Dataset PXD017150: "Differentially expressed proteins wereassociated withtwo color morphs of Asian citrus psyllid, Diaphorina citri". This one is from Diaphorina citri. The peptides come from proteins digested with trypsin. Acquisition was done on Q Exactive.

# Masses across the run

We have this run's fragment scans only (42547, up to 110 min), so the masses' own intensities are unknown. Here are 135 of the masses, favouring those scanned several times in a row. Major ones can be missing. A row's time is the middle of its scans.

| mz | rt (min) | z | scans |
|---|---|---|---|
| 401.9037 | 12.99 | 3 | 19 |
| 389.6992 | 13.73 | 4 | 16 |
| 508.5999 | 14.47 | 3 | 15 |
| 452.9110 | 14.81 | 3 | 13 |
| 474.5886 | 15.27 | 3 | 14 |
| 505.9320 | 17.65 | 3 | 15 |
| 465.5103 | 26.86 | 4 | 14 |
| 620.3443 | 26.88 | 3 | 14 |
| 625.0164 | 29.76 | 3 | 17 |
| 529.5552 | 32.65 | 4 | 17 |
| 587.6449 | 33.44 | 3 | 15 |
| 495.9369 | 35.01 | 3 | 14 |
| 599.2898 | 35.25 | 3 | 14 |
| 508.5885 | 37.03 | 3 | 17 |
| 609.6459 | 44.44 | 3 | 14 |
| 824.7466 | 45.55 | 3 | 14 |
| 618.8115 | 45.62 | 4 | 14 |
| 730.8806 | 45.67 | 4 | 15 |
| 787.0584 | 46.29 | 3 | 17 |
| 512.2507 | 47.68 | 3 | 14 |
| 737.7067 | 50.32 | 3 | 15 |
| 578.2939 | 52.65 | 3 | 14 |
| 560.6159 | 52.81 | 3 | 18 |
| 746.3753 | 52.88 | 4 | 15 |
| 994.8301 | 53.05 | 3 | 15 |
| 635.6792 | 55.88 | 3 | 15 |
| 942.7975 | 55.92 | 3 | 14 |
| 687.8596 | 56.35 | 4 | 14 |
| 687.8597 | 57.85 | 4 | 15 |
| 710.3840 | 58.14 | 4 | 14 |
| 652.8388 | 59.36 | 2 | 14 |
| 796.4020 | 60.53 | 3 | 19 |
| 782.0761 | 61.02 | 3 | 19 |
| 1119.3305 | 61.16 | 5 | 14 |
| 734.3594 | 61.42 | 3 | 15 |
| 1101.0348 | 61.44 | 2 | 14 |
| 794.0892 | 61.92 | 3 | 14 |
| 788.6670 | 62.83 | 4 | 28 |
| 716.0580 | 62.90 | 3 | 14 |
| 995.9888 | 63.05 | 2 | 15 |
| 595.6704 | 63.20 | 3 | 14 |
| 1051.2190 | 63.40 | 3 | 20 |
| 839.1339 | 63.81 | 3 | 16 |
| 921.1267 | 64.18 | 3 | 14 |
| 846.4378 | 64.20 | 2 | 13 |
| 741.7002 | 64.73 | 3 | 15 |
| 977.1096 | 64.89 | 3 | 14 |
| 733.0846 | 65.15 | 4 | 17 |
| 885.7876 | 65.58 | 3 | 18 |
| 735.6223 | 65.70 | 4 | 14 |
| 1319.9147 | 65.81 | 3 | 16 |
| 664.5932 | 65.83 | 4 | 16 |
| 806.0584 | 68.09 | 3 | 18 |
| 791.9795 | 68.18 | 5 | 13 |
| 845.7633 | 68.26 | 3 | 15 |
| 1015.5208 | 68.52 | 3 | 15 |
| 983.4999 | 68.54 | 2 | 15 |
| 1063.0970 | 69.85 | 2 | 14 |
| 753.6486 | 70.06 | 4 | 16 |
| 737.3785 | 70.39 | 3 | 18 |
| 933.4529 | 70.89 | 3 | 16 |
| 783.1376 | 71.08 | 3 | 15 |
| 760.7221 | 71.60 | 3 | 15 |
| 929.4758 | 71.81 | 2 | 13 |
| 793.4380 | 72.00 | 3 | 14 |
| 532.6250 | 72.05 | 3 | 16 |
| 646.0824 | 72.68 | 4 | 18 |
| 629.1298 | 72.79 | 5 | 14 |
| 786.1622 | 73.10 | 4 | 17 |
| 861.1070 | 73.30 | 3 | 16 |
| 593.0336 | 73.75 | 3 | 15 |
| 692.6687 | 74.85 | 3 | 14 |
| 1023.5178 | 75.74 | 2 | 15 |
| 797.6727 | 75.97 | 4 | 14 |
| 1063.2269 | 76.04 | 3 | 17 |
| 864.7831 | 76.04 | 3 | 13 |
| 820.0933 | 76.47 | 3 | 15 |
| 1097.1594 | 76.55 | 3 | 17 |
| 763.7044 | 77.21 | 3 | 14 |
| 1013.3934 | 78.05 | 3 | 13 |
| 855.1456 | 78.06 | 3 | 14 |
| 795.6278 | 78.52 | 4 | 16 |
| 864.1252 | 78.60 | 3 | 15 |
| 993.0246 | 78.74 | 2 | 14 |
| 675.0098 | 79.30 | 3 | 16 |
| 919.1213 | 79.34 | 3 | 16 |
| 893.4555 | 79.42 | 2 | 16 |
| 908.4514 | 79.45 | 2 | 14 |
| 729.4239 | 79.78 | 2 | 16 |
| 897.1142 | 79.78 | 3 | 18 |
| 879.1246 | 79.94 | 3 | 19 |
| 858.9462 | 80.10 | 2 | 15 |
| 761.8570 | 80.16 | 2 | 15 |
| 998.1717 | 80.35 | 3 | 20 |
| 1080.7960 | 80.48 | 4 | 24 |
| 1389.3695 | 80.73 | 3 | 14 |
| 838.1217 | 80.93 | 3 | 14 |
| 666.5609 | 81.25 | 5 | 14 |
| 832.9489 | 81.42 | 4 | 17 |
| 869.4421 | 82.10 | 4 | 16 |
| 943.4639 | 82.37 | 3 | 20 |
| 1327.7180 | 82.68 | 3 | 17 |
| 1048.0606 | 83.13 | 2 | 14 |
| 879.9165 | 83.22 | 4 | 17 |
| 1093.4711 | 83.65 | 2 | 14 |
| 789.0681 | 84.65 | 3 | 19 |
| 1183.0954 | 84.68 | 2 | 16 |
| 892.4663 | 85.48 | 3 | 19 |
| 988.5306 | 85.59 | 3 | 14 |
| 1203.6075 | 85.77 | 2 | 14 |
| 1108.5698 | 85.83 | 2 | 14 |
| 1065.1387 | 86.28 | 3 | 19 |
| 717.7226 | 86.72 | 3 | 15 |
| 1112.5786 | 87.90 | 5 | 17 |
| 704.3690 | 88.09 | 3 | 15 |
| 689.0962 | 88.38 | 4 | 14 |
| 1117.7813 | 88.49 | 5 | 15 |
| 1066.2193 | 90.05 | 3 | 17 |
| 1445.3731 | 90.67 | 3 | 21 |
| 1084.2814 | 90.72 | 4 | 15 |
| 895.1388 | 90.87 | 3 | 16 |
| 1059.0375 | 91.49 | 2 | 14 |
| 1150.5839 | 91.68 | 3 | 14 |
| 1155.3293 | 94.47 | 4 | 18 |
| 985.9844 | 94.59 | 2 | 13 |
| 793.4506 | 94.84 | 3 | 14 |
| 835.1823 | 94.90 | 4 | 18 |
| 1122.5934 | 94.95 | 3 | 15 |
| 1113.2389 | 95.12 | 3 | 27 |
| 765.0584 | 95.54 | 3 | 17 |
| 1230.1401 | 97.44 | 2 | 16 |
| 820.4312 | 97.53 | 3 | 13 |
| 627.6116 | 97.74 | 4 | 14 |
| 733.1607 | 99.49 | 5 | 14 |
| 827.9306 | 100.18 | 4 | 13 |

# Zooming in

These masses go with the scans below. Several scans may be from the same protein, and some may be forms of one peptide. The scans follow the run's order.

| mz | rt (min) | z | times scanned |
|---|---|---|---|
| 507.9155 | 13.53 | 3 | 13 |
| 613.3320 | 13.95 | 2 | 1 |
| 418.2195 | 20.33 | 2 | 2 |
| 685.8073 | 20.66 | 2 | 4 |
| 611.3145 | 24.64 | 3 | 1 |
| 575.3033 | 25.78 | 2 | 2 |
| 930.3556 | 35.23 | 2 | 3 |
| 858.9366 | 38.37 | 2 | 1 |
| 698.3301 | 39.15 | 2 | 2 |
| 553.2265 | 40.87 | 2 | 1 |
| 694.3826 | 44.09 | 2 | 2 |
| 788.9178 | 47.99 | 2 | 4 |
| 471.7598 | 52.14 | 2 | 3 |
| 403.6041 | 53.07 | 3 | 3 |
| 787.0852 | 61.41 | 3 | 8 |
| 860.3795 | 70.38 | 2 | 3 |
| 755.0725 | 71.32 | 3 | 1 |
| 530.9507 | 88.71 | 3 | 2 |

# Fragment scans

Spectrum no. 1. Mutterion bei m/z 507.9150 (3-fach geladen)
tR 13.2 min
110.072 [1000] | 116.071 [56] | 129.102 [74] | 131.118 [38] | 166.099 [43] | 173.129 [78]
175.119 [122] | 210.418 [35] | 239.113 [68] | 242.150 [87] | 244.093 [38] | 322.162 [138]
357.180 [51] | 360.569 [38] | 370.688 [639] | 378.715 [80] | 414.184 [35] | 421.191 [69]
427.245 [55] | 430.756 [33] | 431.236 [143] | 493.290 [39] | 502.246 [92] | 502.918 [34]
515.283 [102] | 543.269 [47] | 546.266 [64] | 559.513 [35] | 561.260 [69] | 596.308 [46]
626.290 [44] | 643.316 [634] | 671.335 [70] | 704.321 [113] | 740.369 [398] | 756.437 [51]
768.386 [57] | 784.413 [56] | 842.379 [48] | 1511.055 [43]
Peaks accounted for: none
Top candidate: unassigned

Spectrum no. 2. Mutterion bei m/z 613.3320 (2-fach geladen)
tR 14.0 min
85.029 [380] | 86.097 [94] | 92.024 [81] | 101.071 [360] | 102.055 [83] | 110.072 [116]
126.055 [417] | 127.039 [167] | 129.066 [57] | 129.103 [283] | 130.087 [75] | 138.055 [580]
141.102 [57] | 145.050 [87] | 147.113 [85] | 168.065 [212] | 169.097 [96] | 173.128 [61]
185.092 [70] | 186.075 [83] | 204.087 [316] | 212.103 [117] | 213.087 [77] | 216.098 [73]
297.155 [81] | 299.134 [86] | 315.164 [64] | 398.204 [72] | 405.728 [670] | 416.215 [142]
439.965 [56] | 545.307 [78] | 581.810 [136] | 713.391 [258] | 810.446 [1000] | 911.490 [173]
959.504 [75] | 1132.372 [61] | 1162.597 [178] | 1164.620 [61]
Peaks accounted for: imm. Q at 101.07, b2-H2O at 169.10, b3-H2O at 297.16, b3 at 315.16, b4-H2O at 398.20, y8^2+ at 405.73, b4 at 416.22, y5 at 545.31, y7 at 713.39, y8 at 810.45, y9 at 911.49
Top candidate: VSQTPPAPATTR
ID confidence: high, 90%
Could also be: n/a
From: Eukaryotic translation initiation factor 3 subunit A (LOC103510513, A0A1S3D369)

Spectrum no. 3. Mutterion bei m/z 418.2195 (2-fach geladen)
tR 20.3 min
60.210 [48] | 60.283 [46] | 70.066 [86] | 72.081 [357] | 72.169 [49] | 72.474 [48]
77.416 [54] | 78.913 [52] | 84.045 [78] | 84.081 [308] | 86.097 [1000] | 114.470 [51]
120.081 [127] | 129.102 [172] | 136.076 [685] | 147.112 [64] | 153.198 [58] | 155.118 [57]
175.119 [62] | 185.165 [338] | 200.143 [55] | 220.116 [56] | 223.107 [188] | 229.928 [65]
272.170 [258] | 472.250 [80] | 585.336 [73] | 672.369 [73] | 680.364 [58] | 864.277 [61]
Peaks accounted for: imm. P at 70.07, imm. E-H2O at 84.05, imm. L/I at 86.10, imm. Y at 136.08, y1 at 175.12, a2 at 223.11, y2 at 272.17, y4 at 472.25, y5 at 585.34, y6 at 672.37
Top candidate: YSLAEPR
ID confidence: very high, 99%
Could also be: n/a
From: Transketolase-like protein 2 (LOC103507249, A0A3Q0INT4)

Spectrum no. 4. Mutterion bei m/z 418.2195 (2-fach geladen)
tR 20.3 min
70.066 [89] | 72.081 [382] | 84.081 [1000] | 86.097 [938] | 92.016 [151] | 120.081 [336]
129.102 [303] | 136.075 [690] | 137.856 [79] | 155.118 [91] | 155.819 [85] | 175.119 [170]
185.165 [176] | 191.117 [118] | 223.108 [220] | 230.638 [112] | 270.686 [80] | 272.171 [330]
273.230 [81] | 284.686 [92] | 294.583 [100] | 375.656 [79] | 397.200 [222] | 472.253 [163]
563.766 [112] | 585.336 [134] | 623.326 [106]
The same precursor as scan 3 and at about the same time. The peaks in common include scan 3's y1, y2, y4 and y5.
Peaks accounted for: imm. P at 70.07, imm. L/I at 86.10, imm. Y at 136.08, y1 at 175.12, a2 at 223.11, y2 at 272.17, y4 at 472.25, y5 at 585.34
Top candidate: YSLAEPR
ID confidence: high, 95%
Could also be: n/a
From: Transketolase-like protein 2 (LOC103507249, A0A3Q0INT4)

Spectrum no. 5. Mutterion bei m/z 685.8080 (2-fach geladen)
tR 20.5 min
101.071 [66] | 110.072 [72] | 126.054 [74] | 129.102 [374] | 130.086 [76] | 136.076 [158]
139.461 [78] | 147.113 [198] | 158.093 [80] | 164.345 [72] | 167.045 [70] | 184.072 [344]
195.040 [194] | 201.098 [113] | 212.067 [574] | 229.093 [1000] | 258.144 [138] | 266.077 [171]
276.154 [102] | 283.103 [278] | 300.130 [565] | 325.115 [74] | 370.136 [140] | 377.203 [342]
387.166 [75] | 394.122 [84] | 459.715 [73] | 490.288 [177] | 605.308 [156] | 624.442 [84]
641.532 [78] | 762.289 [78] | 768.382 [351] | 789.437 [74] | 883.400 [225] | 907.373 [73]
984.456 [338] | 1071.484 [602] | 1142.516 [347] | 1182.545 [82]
Peaks accounted for: y1-H2O at 129.10, y1-NH3 at 130.09, imm. Y at 136.08, y1 at 147.11, a2 at 201.10, b2-NH3 at 212.07, b2 at 229.09, y2-H2O at 258.14, y2 at 276.15, b3-NH3 at 283.10, b3 at 300.13, b4-NH3 at 370.14, y3 at 377.20, b4 at 387.17, int DYD at 394.12, y4 at 490.29, y5 at 605.31, y6 at 768.38, y7 at 883.40, y8 at 984.46, y9 at 1071.48, y10 at 1142.52
Top candidate: NNASTDYDLTEK
ID confidence: very high, 99%
Could also be: n/a
From: Putative ribosomal protein L3e (Q0PWV3)

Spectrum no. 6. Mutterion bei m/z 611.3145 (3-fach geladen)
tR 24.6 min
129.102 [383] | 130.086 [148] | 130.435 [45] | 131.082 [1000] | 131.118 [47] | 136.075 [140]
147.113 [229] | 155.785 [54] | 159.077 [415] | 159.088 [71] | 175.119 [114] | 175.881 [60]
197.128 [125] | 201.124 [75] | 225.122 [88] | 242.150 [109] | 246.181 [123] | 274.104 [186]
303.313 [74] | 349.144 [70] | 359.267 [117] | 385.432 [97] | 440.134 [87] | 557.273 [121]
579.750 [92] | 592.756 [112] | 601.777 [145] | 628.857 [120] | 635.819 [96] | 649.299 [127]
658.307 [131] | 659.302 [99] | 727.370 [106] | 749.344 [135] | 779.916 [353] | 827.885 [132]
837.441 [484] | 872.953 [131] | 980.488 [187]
Peaks accounted for: y1-H2O at 129.10, y1-NH3 at 130.09, a2 at 131.08, y1 at 147.11, b2 at 159.08, y2 at 246.18, b3 at 274.10, y3 at 359.27, y11^2+ at 628.86, y14^2+ at 779.92, y15^2+ at 837.44, y16^2+ at 872.95
Top candidate: SADSSQGFRGEHTLLVK
ID confidence: high, 90%
Could also be: n/a
From: Nucleoplasmin-like protein ANO39 isoform X1 (LOC103513269, A0A1S4EGI6)

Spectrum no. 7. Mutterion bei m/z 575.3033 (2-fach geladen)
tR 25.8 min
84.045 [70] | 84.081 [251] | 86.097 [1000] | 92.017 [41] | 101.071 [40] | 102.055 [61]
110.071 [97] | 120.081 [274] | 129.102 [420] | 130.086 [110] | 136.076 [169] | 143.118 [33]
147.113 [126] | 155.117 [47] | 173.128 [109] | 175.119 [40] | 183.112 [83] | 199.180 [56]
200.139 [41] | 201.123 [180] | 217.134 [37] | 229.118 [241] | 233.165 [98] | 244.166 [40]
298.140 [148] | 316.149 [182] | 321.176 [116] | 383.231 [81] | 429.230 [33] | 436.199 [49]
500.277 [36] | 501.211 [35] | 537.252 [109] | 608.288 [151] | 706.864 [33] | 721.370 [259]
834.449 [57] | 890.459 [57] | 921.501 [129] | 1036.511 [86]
Peaks accounted for: imm. K-NH3 at 84.08, imm. L/I at 86.10, y1-H2O at 129.10, y1-NH3 at 130.09, y1 at 147.11, a2 at 201.12, b2 at 229.12, b3-H2O at 298.14, b3 at 316.15, y3 at 321.18, b4 at 429.23, y4 at 436.20, y5 at 537.25, y6 at 608.29, y7 at 721.37, y8 at 834.45, y10 at 1036.51
Top candidate: IDSIIATDSSK
ID confidence: very high, 99%
Could also be: n/a
From: Transketolase-like protein 2 (LOC103507249, A0A3Q0INT4)

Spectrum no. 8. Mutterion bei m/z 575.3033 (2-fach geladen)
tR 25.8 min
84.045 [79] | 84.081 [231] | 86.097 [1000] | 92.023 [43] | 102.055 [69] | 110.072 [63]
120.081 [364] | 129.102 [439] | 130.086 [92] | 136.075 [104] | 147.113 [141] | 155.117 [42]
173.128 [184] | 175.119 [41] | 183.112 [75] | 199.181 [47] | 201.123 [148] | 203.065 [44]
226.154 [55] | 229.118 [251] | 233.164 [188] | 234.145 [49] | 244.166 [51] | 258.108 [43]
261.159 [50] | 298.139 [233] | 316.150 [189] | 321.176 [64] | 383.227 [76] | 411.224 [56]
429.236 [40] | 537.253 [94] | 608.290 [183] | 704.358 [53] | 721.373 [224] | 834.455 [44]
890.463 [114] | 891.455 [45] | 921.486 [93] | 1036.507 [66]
The same precursor as scan 7 and at about the same time. Recurring here: that scan's b4, y1, y3, y5, y6, y7, y8 and y10.
Peaks accounted for: imm. K-NH3 at 84.08, imm. L/I at 86.10, y1-H2O at 129.10, y1-NH3 at 130.09, y1 at 147.11, a2 at 201.12, int DS at 203.07, b2 at 229.12, y2 at 234.15, b3-H2O at 298.14, b3 at 316.15, y3 at 321.18, b4-H2O at 411.22, b4 at 429.24, y5 at 537.25, y6 at 608.29, y7 at 721.37, y8 at 834.46, y9 at 921.49, y10 at 1036.51
Top candidate: IDSIIATDSSK
ID confidence: very high, 99%
Could also be: n/a
From: Transketolase-like protein 2 (LOC103507249, A0A3Q0INT4)

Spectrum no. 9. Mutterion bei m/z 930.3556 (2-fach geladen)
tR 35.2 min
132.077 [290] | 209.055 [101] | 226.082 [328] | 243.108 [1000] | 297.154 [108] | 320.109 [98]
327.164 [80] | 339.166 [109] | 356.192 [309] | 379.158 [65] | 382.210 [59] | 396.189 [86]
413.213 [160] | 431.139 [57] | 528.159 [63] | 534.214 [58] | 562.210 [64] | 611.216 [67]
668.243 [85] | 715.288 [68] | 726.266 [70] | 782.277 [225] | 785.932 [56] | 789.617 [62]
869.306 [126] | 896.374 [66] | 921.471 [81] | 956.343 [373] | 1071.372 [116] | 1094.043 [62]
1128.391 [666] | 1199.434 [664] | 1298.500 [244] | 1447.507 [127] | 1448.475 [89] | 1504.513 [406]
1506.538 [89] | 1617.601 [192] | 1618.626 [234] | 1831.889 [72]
Peaks accounted for: b2-NH3 at 226.08, b2 at 243.11, int LGC[Methylthio] at 320.11, b3-NH3 at 339.17, b3 at 356.19, b4-NH3 at 396.19, b4 at 413.21, a5 at 534.21, b5 at 562.21, y5 at 611.22, y6 at 668.24, b7-NH3 at 715.29, y8 at 782.28, y9 at 869.31, y10 at 956.34, y11 at 1071.37, y12 at 1128.39, y13 at 1199.43, y14 at 1298.50, y15 at 1447.51, y16 at 1504.51, y17 at 1617.60
Top candidate: NQLGC[Methylthio]VAGDSSGGGGC[Methylthio]EEK
ID confidence: very high, 99%
Could also be: n/a
From: c-Myc-binding protein homolog (LOC103511242, A0A1S3D4M5)

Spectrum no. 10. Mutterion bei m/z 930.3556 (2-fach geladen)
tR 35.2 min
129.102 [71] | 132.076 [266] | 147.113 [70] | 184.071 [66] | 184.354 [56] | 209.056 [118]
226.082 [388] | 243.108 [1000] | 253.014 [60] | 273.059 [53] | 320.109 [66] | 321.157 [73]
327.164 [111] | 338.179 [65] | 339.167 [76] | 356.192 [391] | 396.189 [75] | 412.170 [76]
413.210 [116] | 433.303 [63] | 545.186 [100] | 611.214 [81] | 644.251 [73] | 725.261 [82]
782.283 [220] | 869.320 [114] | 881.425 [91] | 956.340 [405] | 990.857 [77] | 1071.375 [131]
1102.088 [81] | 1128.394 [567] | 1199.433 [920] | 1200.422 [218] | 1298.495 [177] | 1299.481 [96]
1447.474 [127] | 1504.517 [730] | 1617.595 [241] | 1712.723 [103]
The same precursor as scan 9 and at about the same time. Recurring here: that scan's y9, y10, y11, y12, y13, y14, y16 and y17.
Peaks accounted for: y1-H2O at 129.10, y1 at 147.11, b2-NH3 at 226.08, b2 at 243.11, int LGC[Methylthio] at 320.11, b3-H2O at 338.18, b3-NH3 at 339.17, b3 at 356.19, b4-NH3 at 396.19, b4 at 413.21, b5-NH3 at 545.19, y5 at 611.21, b6-NH3 at 644.25, y7 at 725.26, y8 at 782.28, y9 at 869.32, y10 at 956.34, y11 at 1071.38, y12 at 1128.39, y13 at 1199.43, y14 at 1298.50, y15 at 1447.47, y16 at 1504.52, y17 at 1617.60
Top candidate: NQLGC[Methylthio]VAGDSSGGGGC[Methylthio]EEK
ID confidence: very high, 99%
Could also be: n/a
From: c-Myc-binding protein homolog (LOC103511242, A0A1S3D4M5)

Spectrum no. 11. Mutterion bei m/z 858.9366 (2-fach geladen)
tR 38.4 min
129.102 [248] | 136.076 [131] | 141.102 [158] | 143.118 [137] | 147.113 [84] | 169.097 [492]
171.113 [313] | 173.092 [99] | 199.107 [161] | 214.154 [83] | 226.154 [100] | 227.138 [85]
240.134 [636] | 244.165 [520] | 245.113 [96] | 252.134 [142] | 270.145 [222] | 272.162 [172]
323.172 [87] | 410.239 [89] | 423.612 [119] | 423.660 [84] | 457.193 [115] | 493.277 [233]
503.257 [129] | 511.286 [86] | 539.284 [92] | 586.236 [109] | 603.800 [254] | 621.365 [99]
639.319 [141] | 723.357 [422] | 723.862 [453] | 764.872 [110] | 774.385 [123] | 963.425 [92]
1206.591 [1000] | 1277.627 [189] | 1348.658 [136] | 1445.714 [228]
Peaks accounted for: y1-H2O at 129.10, imm. Y at 136.08, int PA-CO at 141.10, a2 at 143.12, y1 at 147.11, int PA at 169.10, b2 at 171.11, int AT at 173.09, int TP at 199.11, y2-H2O at 226.15, y2-NH3 at 227.14, int PAA at 240.13, y2 at 244.17, int ATP-H2O at 252.13, int ATP at 270.15, b3 at 272.16, int PTEE at 457.19, b6-H2O at 493.28, b6 at 511.29, int PTEEE at 586.24, y10^2+ at 603.80, y5 at 621.37, y11^2+ at 639.32, y13^2+ at 723.36, y13^2+ isotope at 723.86, y14-H2O^2+ at 764.87, y10 at 1206.59, y11 at 1277.63, y12 at 1348.66, y13 at 1445.71
Top candidate: VATPAAPTEEEYTLPK
ID confidence: very high, 99%
Could also be: n/a
From: Myosin light chain kinase, smooth muscle-like (LOC103524702, A0A3Q0IHP7)

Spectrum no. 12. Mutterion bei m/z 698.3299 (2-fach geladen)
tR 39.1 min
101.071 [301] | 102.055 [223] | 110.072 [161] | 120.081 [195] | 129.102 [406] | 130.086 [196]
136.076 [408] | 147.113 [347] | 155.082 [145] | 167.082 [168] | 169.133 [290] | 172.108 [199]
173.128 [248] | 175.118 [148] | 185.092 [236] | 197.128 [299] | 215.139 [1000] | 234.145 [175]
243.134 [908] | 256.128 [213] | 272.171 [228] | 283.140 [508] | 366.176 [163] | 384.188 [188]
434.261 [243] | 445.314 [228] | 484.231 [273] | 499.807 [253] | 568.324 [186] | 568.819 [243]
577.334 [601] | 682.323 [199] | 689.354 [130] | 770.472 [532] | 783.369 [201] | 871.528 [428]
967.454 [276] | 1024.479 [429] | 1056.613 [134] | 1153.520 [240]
Peaks accounted for: imm. E at 102.06, y1-H2O at 129.10, y1-NH3 at 130.09, y1 at 147.11, a2 at 215.14, y2 at 234.15, b2 at 243.13, y4 at 434.26, y9^2+ at 484.23, y6 at 682.32, y7 at 783.37, y9 at 967.45, y10 at 1024.48, y11 at 1153.52
Top candidate: LEEGPSTC[Methylthio]VSLSK
ID confidence: very high, 99%
Could also be: n/a
From: Uncharacterized protein LOC103522435 (LOC103522435, A0A3Q0JMH2)

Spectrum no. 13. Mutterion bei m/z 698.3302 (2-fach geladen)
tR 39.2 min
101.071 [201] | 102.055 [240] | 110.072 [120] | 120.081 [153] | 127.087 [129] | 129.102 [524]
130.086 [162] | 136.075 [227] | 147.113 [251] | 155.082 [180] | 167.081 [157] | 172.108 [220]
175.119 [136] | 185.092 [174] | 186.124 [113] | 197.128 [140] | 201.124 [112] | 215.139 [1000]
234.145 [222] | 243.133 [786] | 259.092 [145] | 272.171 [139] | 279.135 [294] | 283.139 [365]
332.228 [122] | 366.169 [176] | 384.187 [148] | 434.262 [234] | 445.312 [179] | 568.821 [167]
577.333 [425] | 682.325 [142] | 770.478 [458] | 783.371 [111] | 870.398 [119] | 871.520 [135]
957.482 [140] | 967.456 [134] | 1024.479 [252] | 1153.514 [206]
The same precursor as scan 12 and at about the same time. Recurring here: scan 12's y1, y2, y4, y6, y7, y9, y10 and y11.
Peaks accounted for: imm. E at 102.06, y1-H2O at 129.10, y1-NH3 at 130.09, y1 at 147.11, a2 at 215.14, y2 at 234.15, b2 at 243.13, y4 at 434.26, y6 at 682.33, y7 at 783.37, y8 at 870.40, y9 at 967.46, y10 at 1024.48, y11 at 1153.51
Top candidate: LEEGPSTC[Methylthio]VSLSK
ID confidence: very high, 99%
Could also be: n/a
From: Uncharacterized protein LOC103522435 (LOC103522435, A0A3Q0JMH2)

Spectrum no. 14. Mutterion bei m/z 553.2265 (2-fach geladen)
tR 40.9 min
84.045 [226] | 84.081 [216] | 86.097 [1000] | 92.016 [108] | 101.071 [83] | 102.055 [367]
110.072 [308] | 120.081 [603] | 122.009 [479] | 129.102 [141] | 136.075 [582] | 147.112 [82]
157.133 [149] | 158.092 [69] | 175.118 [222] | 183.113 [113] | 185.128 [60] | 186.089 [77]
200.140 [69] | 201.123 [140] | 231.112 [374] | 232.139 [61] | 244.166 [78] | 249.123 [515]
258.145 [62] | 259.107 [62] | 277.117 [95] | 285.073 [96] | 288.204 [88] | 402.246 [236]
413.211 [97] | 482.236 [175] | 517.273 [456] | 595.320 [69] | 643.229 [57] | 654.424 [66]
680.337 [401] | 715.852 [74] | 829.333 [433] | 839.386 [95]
Peaks accounted for: imm. E-H2O at 84.05, imm. L/I at 86.10, a1 at 102.06, imm. F at 120.08, imm. Y at 136.08, y1-NH3 at 158.09, y1 at 175.12, a2 at 249.12, b2-H2O at 259.11, b2 at 277.12, y2 at 288.20, y3 at 402.25, y4 at 517.27, y5 at 680.34, y6 at 829.33
Top candidate: EFC[Methylthio]YDNIR
ID confidence: very high, 99%
Could also be: n/a
From: Coronin-1B-like isoform X1 (LOC103516645, A0A1S3DE70)

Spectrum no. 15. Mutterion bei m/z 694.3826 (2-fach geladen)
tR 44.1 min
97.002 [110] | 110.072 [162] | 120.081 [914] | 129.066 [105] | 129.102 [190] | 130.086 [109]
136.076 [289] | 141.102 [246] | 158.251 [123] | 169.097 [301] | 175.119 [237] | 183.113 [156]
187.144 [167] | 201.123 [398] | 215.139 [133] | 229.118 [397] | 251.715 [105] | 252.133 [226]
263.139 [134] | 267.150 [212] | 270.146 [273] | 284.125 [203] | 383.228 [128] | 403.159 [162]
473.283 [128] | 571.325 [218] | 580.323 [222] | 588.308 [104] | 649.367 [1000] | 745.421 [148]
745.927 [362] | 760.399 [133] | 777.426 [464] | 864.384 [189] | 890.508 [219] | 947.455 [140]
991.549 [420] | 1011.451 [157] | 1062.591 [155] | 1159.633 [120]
Peaks accounted for: imm. Y at 136.08, int PA-CO at 141.10, int PA at 169.10, y1 at 175.12, int TL-CO at 187.14, a2 at 201.12, int TL at 215.14, b2 at 229.12, int PAT-H2O at 252.13, int PAT at 270.15, int DPA at 284.13, int PATL at 383.23, y10-H2O^2+ at 571.33, y10^2+ at 580.32, y5 at 649.37, y6-NH3 at 760.40, y6 at 777.43, y7 at 890.51, y8 at 991.55, y9 at 1062.59, y10 at 1159.63
Top candidate: IDPATLQPIYTR
ID confidence: very high, 99%
Could also be: n/a
From: Zonadhesin-like (LOC103515910, A0A3Q0J726)

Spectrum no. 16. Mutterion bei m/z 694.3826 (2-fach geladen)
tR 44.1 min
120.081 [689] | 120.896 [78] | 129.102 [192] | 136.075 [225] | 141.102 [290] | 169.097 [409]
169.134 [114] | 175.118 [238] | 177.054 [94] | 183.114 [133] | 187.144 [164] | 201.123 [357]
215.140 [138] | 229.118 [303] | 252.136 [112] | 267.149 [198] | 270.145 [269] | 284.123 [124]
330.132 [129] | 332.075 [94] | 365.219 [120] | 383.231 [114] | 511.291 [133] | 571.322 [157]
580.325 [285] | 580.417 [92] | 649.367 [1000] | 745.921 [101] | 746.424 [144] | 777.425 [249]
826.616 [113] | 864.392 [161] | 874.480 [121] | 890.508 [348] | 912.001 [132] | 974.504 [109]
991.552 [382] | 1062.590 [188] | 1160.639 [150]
Same precursor as scan 15 and at about the same time. Shared peaks include scan 15's b2, y1, y5, y6, y7, y8, y9 and y10^2+.
Peaks accounted for: imm. Y at 136.08, int PA-CO at 141.10, int PA at 169.10, y1 at 175.12, int TL-CO at 187.14, a2 at 201.12, int TL at 215.14, b2 at 229.12, int PAT-H2O at 252.14, int PAT at 270.15, int DPA at 284.12, int PATL at 383.23, y10-H2O^2+ at 571.32, y10^2+ at 580.33, y5 at 649.37, y6 at 777.43, y7 at 890.51, y8 at 991.55, y9 at 1062.59
Top candidate: IDPATLQPIYTR
ID confidence: very high, 99%
Could also be: n/a
From: Zonadhesin-like (LOC103515910, A0A3Q0J726)

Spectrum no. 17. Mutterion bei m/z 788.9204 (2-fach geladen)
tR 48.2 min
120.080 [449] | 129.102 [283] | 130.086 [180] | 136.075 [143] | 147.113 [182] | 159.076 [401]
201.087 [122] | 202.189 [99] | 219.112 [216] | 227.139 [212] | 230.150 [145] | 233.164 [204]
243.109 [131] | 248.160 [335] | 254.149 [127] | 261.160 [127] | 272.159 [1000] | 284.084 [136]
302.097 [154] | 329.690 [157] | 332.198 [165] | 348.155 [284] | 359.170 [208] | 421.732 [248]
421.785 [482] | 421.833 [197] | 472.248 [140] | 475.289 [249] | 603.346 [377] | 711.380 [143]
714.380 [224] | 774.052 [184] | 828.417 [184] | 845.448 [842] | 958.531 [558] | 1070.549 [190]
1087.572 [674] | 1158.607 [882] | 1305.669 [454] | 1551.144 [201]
Peaks accounted for: none
Top candidate: none found

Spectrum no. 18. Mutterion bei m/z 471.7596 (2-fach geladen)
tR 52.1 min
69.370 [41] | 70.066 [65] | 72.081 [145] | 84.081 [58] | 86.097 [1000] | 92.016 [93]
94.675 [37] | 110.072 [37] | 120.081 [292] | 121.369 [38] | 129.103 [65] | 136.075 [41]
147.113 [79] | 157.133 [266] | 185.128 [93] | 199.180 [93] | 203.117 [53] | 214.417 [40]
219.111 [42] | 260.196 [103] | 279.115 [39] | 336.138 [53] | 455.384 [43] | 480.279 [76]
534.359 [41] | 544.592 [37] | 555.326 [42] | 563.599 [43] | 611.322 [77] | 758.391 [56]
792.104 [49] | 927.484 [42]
Peaks accounted for: imm. K-NH3 at 84.08, imm. L/I at 86.10, imm. F at 120.08, y1-H2O at 129.10, imm. Y at 136.08, y1 at 147.11, a2 at 157.13, b2 at 185.13, int AF at 219.11, y2 at 260.20, int FM at 279.12, int FMG at 336.14, y4 at 480.28, y5 at 611.32, y6 at 758.39
Top candidate: LAFMGYLK
ID confidence: very high, 99%
Could also be: n/a
From: Putative ribosomal protein L3e (Q0PWV3)

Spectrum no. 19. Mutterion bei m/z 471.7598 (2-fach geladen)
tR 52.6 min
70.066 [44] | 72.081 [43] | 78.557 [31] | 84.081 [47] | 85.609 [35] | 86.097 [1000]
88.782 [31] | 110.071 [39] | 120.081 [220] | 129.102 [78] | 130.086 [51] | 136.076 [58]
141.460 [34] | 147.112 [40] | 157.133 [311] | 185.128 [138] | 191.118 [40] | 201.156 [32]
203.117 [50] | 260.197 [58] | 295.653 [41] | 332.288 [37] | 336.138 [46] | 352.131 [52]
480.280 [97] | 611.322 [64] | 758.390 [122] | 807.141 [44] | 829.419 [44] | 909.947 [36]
Same precursor as scan 18 and at about the same time. Shared peaks include that scan's b2, y1, y2, y4, y5 and y6.
Peaks accounted for: imm. K-NH3 at 84.08, imm. L/I at 86.10, imm. F at 120.08, y1-H2O at 129.10, y1-NH3 at 130.09, imm. Y at 136.08, y1 at 147.11, a2 at 157.13, b2 at 185.13, y2 at 260.20, int FMG at 336.14, int MGY at 352.13, y4 at 480.28, y5 at 611.32, y6 at 758.39, y7 at 829.42
Top candidate: LAFMGYLK
ID confidence: very high, 99%
Could also be: n/a
From: Putative ribosomal protein L3e (Q0PWV3)

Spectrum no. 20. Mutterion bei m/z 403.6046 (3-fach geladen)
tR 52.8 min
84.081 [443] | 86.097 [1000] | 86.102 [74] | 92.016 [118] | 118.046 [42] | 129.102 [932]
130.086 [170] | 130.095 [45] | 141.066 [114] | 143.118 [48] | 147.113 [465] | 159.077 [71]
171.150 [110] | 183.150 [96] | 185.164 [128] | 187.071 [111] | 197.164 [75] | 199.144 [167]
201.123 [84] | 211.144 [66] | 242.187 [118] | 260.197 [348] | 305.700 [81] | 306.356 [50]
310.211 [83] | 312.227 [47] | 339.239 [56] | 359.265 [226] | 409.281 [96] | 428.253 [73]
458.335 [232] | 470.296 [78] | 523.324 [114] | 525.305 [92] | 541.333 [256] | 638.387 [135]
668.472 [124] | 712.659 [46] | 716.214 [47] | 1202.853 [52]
Peaks accounted for: imm. K-NH3 at 84.08, imm. L/I at 86.10, y1-H2O at 129.10, y1-NH3 at 130.09, y1 at 147.11, a2 at 159.08, int VV-CO at 171.15, int LP-CO at 183.15, b2 at 187.07, int VV at 199.14, int LP at 211.14, y2-H2O at 242.19, y2 at 260.20, int PIV at 310.21, int IVV at 312.23, int KLP at 339.24, y3 at 359.27, int PIVV at 409.28, b4 at 428.25, y4 at 458.34, int DIKL at 470.30, b5-H2O at 523.32, b5 at 541.33, b6 at 638.39, y6 at 668.47
Top candidate: ADIKLPIVVLK
ID confidence: very high, 99%
Could also be: n/a
From: Nucleoplasmin-like protein ANO39 isoform X1 (LOC103513269, A0A1S4EGI6)

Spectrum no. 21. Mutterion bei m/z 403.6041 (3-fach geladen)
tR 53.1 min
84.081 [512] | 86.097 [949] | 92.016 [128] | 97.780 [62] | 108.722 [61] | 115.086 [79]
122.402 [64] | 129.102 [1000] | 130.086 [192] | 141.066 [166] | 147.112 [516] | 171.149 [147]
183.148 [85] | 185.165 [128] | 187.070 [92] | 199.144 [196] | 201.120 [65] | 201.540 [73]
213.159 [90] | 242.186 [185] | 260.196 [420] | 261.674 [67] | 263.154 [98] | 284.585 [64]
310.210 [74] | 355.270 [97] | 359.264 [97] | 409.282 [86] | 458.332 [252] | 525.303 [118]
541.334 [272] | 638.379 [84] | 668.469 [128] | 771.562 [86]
Same precursor as scan 20 and at about the same time. Recurring here: that scan's b2, b5, b6, y1, y2, y3, y4 and y6.
Peaks accounted for: imm. K-NH3 at 84.08, imm. L/I at 86.10, y1-H2O at 129.10, y1-NH3 at 130.09, y1 at 147.11, int VV-CO at 171.15, int IV-CO at 185.17, b2 at 187.07, int VV at 199.14, int IV at 213.16, y2-H2O at 242.19, y2 at 260.20, int PIV at 310.21, int IKL at 355.27, y3 at 359.26, int PIVV at 409.28, y4 at 458.33, b5 at 541.33, b6 at 638.38, y6 at 668.47
Top candidate: ADIKLPIVVLK
ID confidence: very high, 99%
Could also be: n/a
From: Nucleoplasmin-like protein ANO39 isoform X1 (LOC103513269, A0A1S4EGI6)

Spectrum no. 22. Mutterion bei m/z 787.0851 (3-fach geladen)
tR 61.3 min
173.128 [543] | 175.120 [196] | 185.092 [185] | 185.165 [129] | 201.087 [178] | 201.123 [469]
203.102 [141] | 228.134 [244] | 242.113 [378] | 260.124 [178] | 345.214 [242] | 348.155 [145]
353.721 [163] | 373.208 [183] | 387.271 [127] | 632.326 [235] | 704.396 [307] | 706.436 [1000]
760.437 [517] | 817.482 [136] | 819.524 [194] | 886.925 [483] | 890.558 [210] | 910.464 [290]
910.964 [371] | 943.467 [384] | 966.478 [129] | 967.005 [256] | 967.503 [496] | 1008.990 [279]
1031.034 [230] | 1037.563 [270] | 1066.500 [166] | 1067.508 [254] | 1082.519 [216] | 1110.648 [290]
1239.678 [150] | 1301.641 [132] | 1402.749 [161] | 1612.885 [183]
Peaks accounted for: a2 at 173.13, y1 at 175.12, b2 at 201.12, b6 at 704.40, y6 at 760.44
Top candidate: SLVQLYQQAERPADPIEFVR
ID confidence: low, 60%
Could also be: n/a
From: c-Myc-binding protein homolog (LOC103511242, A0A1S3D4M5), if the peptide is right

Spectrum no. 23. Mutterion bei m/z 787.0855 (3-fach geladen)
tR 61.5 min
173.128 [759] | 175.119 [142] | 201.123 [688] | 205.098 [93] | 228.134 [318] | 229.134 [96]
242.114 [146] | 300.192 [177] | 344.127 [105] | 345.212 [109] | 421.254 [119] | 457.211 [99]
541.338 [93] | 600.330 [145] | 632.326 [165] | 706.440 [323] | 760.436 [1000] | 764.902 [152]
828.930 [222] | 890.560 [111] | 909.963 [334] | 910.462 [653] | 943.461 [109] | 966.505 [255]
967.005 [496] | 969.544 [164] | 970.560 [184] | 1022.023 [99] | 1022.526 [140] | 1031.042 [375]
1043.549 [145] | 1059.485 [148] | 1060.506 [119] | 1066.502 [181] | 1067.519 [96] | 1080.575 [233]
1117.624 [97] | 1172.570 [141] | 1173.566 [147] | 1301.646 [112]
Peaks accounted for: a2 at 173.13, y1 at 175.12, b2 at 201.12, int VQ at 228.13, b3 at 300.19, y3 at 421.25, b5 at 541.34, y10^2+ at 600.33, y6 at 760.44, y15^2+ at 909.96, y15^2+ isotope at 910.46, y16^2+ at 966.51, y16^2+ isotope at 967.01, y17-NH3^2+ at 1022.02, y17-NH3^2+ isotope at 1022.53, y9 at 1043.55
Top candidate: SLVQLYQQAERPADPIEFVR
ID confidence: high, 90%
Could also be: n/a
From: c-Myc-binding protein homolog (LOC103511242, A0A1S3D4M5)

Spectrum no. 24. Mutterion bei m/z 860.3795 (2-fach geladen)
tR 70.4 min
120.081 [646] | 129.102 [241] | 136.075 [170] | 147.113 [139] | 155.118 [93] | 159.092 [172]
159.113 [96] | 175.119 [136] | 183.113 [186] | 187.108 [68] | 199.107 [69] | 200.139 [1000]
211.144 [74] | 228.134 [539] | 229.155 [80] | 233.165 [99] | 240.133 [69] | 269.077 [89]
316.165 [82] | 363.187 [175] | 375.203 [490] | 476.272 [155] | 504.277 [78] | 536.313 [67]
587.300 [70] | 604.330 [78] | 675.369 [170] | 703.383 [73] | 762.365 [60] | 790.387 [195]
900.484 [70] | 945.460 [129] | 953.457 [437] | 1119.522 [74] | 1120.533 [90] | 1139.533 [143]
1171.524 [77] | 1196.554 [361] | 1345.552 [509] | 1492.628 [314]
Peaks accounted for: none
Top candidate: not identified

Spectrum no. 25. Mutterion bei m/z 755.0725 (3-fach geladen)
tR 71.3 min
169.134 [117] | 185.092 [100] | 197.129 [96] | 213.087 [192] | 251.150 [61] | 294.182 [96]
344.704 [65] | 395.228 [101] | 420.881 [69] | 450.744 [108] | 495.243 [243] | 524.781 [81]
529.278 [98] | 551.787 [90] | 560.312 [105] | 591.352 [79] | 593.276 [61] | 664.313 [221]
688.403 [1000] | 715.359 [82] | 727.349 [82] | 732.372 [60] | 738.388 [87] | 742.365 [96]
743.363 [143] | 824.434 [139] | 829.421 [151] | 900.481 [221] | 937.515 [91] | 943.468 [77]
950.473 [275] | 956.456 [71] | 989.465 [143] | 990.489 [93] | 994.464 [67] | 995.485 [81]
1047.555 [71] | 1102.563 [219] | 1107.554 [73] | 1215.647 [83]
Peaks accounted for: int PV-CO at 169.13, int PD-CO at 185.09, int PV at 197.13, int PD at 213.09, y2 at 294.18, y6^2+ at 344.70, y3 at 395.23, y8^2+ at 450.74, b10^2+ at 495.24, b11^2+ at 551.79, y5 at 591.35, b6 at 593.28, b7 at 664.31, y6 at 688.40, b8-H2O at 743.36, y8 at 900.48, y9 at 1047.56, b11 at 1102.56, b12 at 1215.65
Top candidate: AGVNNHAPLDLLFPDPPVTFK via the M+1 peak
ID confidence: very high, 99%
Could also be: n/a
From: Nucleoplasmin-like protein ANO39 isoform X1 (LOC103513269, A0A1S4EGI6)

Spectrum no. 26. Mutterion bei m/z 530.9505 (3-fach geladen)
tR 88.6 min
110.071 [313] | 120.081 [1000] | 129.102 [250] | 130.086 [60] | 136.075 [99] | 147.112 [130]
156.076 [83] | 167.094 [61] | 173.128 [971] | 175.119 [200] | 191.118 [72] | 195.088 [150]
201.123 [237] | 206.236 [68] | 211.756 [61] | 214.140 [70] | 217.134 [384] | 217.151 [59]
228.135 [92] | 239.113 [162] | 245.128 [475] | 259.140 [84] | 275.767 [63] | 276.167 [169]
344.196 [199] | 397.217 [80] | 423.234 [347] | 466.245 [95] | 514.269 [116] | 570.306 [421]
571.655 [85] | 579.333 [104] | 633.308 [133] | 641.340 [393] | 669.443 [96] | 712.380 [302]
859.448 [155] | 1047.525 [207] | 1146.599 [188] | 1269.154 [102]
Peaks accounted for: imm. F at 120.08, a2 at 173.13, y1 at 175.12, b2 at 201.12, int PF-CO at 217.13, int PF at 245.13, y2-NH3 at 259.14, y2 at 276.17, int VPF at 344.20, y3 at 423.23, y4 at 570.31, y5 at 641.34, y6 at 712.38, y7 at 859.45, y9 at 1047.53, y10 at 1146.60
Top candidate: TVPFVSTFAAFFTR
ID confidence: very high, 99%
Could also be: n/a
From: Transketolase-like protein 2 (LOC103507249, A0A3Q0INT4)

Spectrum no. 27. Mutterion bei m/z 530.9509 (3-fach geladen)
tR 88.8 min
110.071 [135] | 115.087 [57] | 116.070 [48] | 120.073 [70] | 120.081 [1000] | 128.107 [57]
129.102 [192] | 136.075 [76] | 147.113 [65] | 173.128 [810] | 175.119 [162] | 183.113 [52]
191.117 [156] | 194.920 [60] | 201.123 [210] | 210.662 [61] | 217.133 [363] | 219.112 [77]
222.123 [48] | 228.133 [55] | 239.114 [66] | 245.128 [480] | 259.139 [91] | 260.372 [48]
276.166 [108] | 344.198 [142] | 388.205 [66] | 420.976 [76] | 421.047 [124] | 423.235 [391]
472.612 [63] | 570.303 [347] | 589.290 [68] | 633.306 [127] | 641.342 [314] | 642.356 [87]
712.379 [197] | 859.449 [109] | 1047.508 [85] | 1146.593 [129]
Same precursor as scan 26 and at about the same time. The peaks in common include scan 26's y1, y2, y3, y4, y5, y6, y7 and y10.
Peaks accounted for: imm. F at 120.08, a2 at 173.13, y1 at 175.12, b2-H2O at 183.11, int FA-CO at 191.12, b2 at 201.12, int PF-CO at 217.13, int FA at 219.11, int PF at 245.13, y2-NH3 at 259.14, y2 at 276.17, int VPF at 344.20, y3 at 423.24, y4 at 570.30, y5 at 641.34, y6 at 712.38, y7 at 859.45, y10 at 1146.59
Top candidate: TVPFVSTFAAFFTR
ID confidence: very high, 99%
Could also be: n/a
From: Transketolase-like protein 2 (LOC103507249, A0A3Q0INT4)

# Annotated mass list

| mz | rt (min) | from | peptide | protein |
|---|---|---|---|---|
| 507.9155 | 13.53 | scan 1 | unassigned | - |
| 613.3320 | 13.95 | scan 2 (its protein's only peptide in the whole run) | VSQTPPAPATTR | Eukaryotic translation initiation factor 3 subunit A (A0A1S3D369) (rests on one peptide) |
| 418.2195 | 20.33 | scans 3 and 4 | YSLAEPR | Transketolase-like protein 2 (A0A3Q0INT4) |
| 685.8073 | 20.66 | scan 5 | NNASTDYDLTEK | Putative ribosomal protein L3e (Q0PWV3) |
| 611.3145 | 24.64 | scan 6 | SADSSQGFRGEHTLLVK | Nucleoplasmin-like protein ANO39 isoform X1 (A0A1S4EGI6) |
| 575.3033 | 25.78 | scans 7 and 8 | IDSIIATDSSK | Transketolase-like protein 2 (A0A3Q0INT4) |
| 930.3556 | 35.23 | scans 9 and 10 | NQLGC[Methylthio]VAGDSSGGGGC[Methylthio]EEK | c-Myc-binding protein homolog (A0A1S3D4M5) |
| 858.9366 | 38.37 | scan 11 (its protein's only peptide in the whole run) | VATPAAPTEEEYTLPK | Myosin light chain kinase, smooth muscle-like (A0A3Q0IHP7) (rests on one peptide) |
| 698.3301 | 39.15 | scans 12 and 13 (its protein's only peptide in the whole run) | LEEGPSTC[Methylthio]VSLSK | Uncharacterized protein LOC103522435 (A0A3Q0JMH2) (rests on one peptide) |
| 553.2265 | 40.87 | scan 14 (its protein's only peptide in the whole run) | EFC[Methylthio]YDNIR | Coronin-1B-like isoform X1 (A0A1S3DE70) (rests on one peptide) |
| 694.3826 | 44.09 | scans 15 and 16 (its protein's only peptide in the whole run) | IDPATLQPIYTR | Zonadhesin-like (A0A3Q0J726) (rests on one peptide) |
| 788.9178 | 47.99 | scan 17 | unassigned | - |
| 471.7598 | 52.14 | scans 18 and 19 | LAFMGYLK | Putative ribosomal protein L3e (Q0PWV3) |
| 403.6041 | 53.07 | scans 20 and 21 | ADIKLPIVVLK | Nucleoplasmin-like protein ANO39 isoform X1 (A0A1S4EGI6) |
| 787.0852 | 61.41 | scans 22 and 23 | SLVQLYQQAERPADPIEFVR | c-Myc-binding protein homolog (A0A1S3D4M5) |
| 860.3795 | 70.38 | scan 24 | unassigned | - |
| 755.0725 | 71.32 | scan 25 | AGVNNHAPLDLLFPDPPVTFK via the M+1 peak | Nucleoplasmin-like protein ANO39 isoform X1 (A0A1S4EGI6) |
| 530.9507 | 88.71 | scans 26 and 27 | TVPFVSTFAAFFTR | Transketolase-like protein 2 (A0A3Q0INT4) |

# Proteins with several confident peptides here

- Scans 3, 4, 7, 8, 26 and 27: 3 peptides of Transketolase-like protein 2 (LOC103507249, A0A3Q0INT4). These scans cover residues 23-33, 57-63 and 166-179 of its 227 residues.
- Scans 5, 18 and 19: 2 peptides of Putative ribosomal protein L3e (Q0PWV3). These scans cover residues 86-97 and 171-178 of its 201 residues.
- Scans 6, 20, 21 and 25: 3 peptides of Nucleoplasmin-like protein ANO39 isoform X1 (LOC103513269, A0A1S4EGI6). These scans cover residues 22-38 and 63-94 of its 174 residues.
- Scans 9, 10 and 23: 2 peptides of c-Myc-binding protein homolog (LOC103511242, A0A1S3D4M5). These scans cover residues 27-65 of its 159 residues. Scan 22 may belong here too.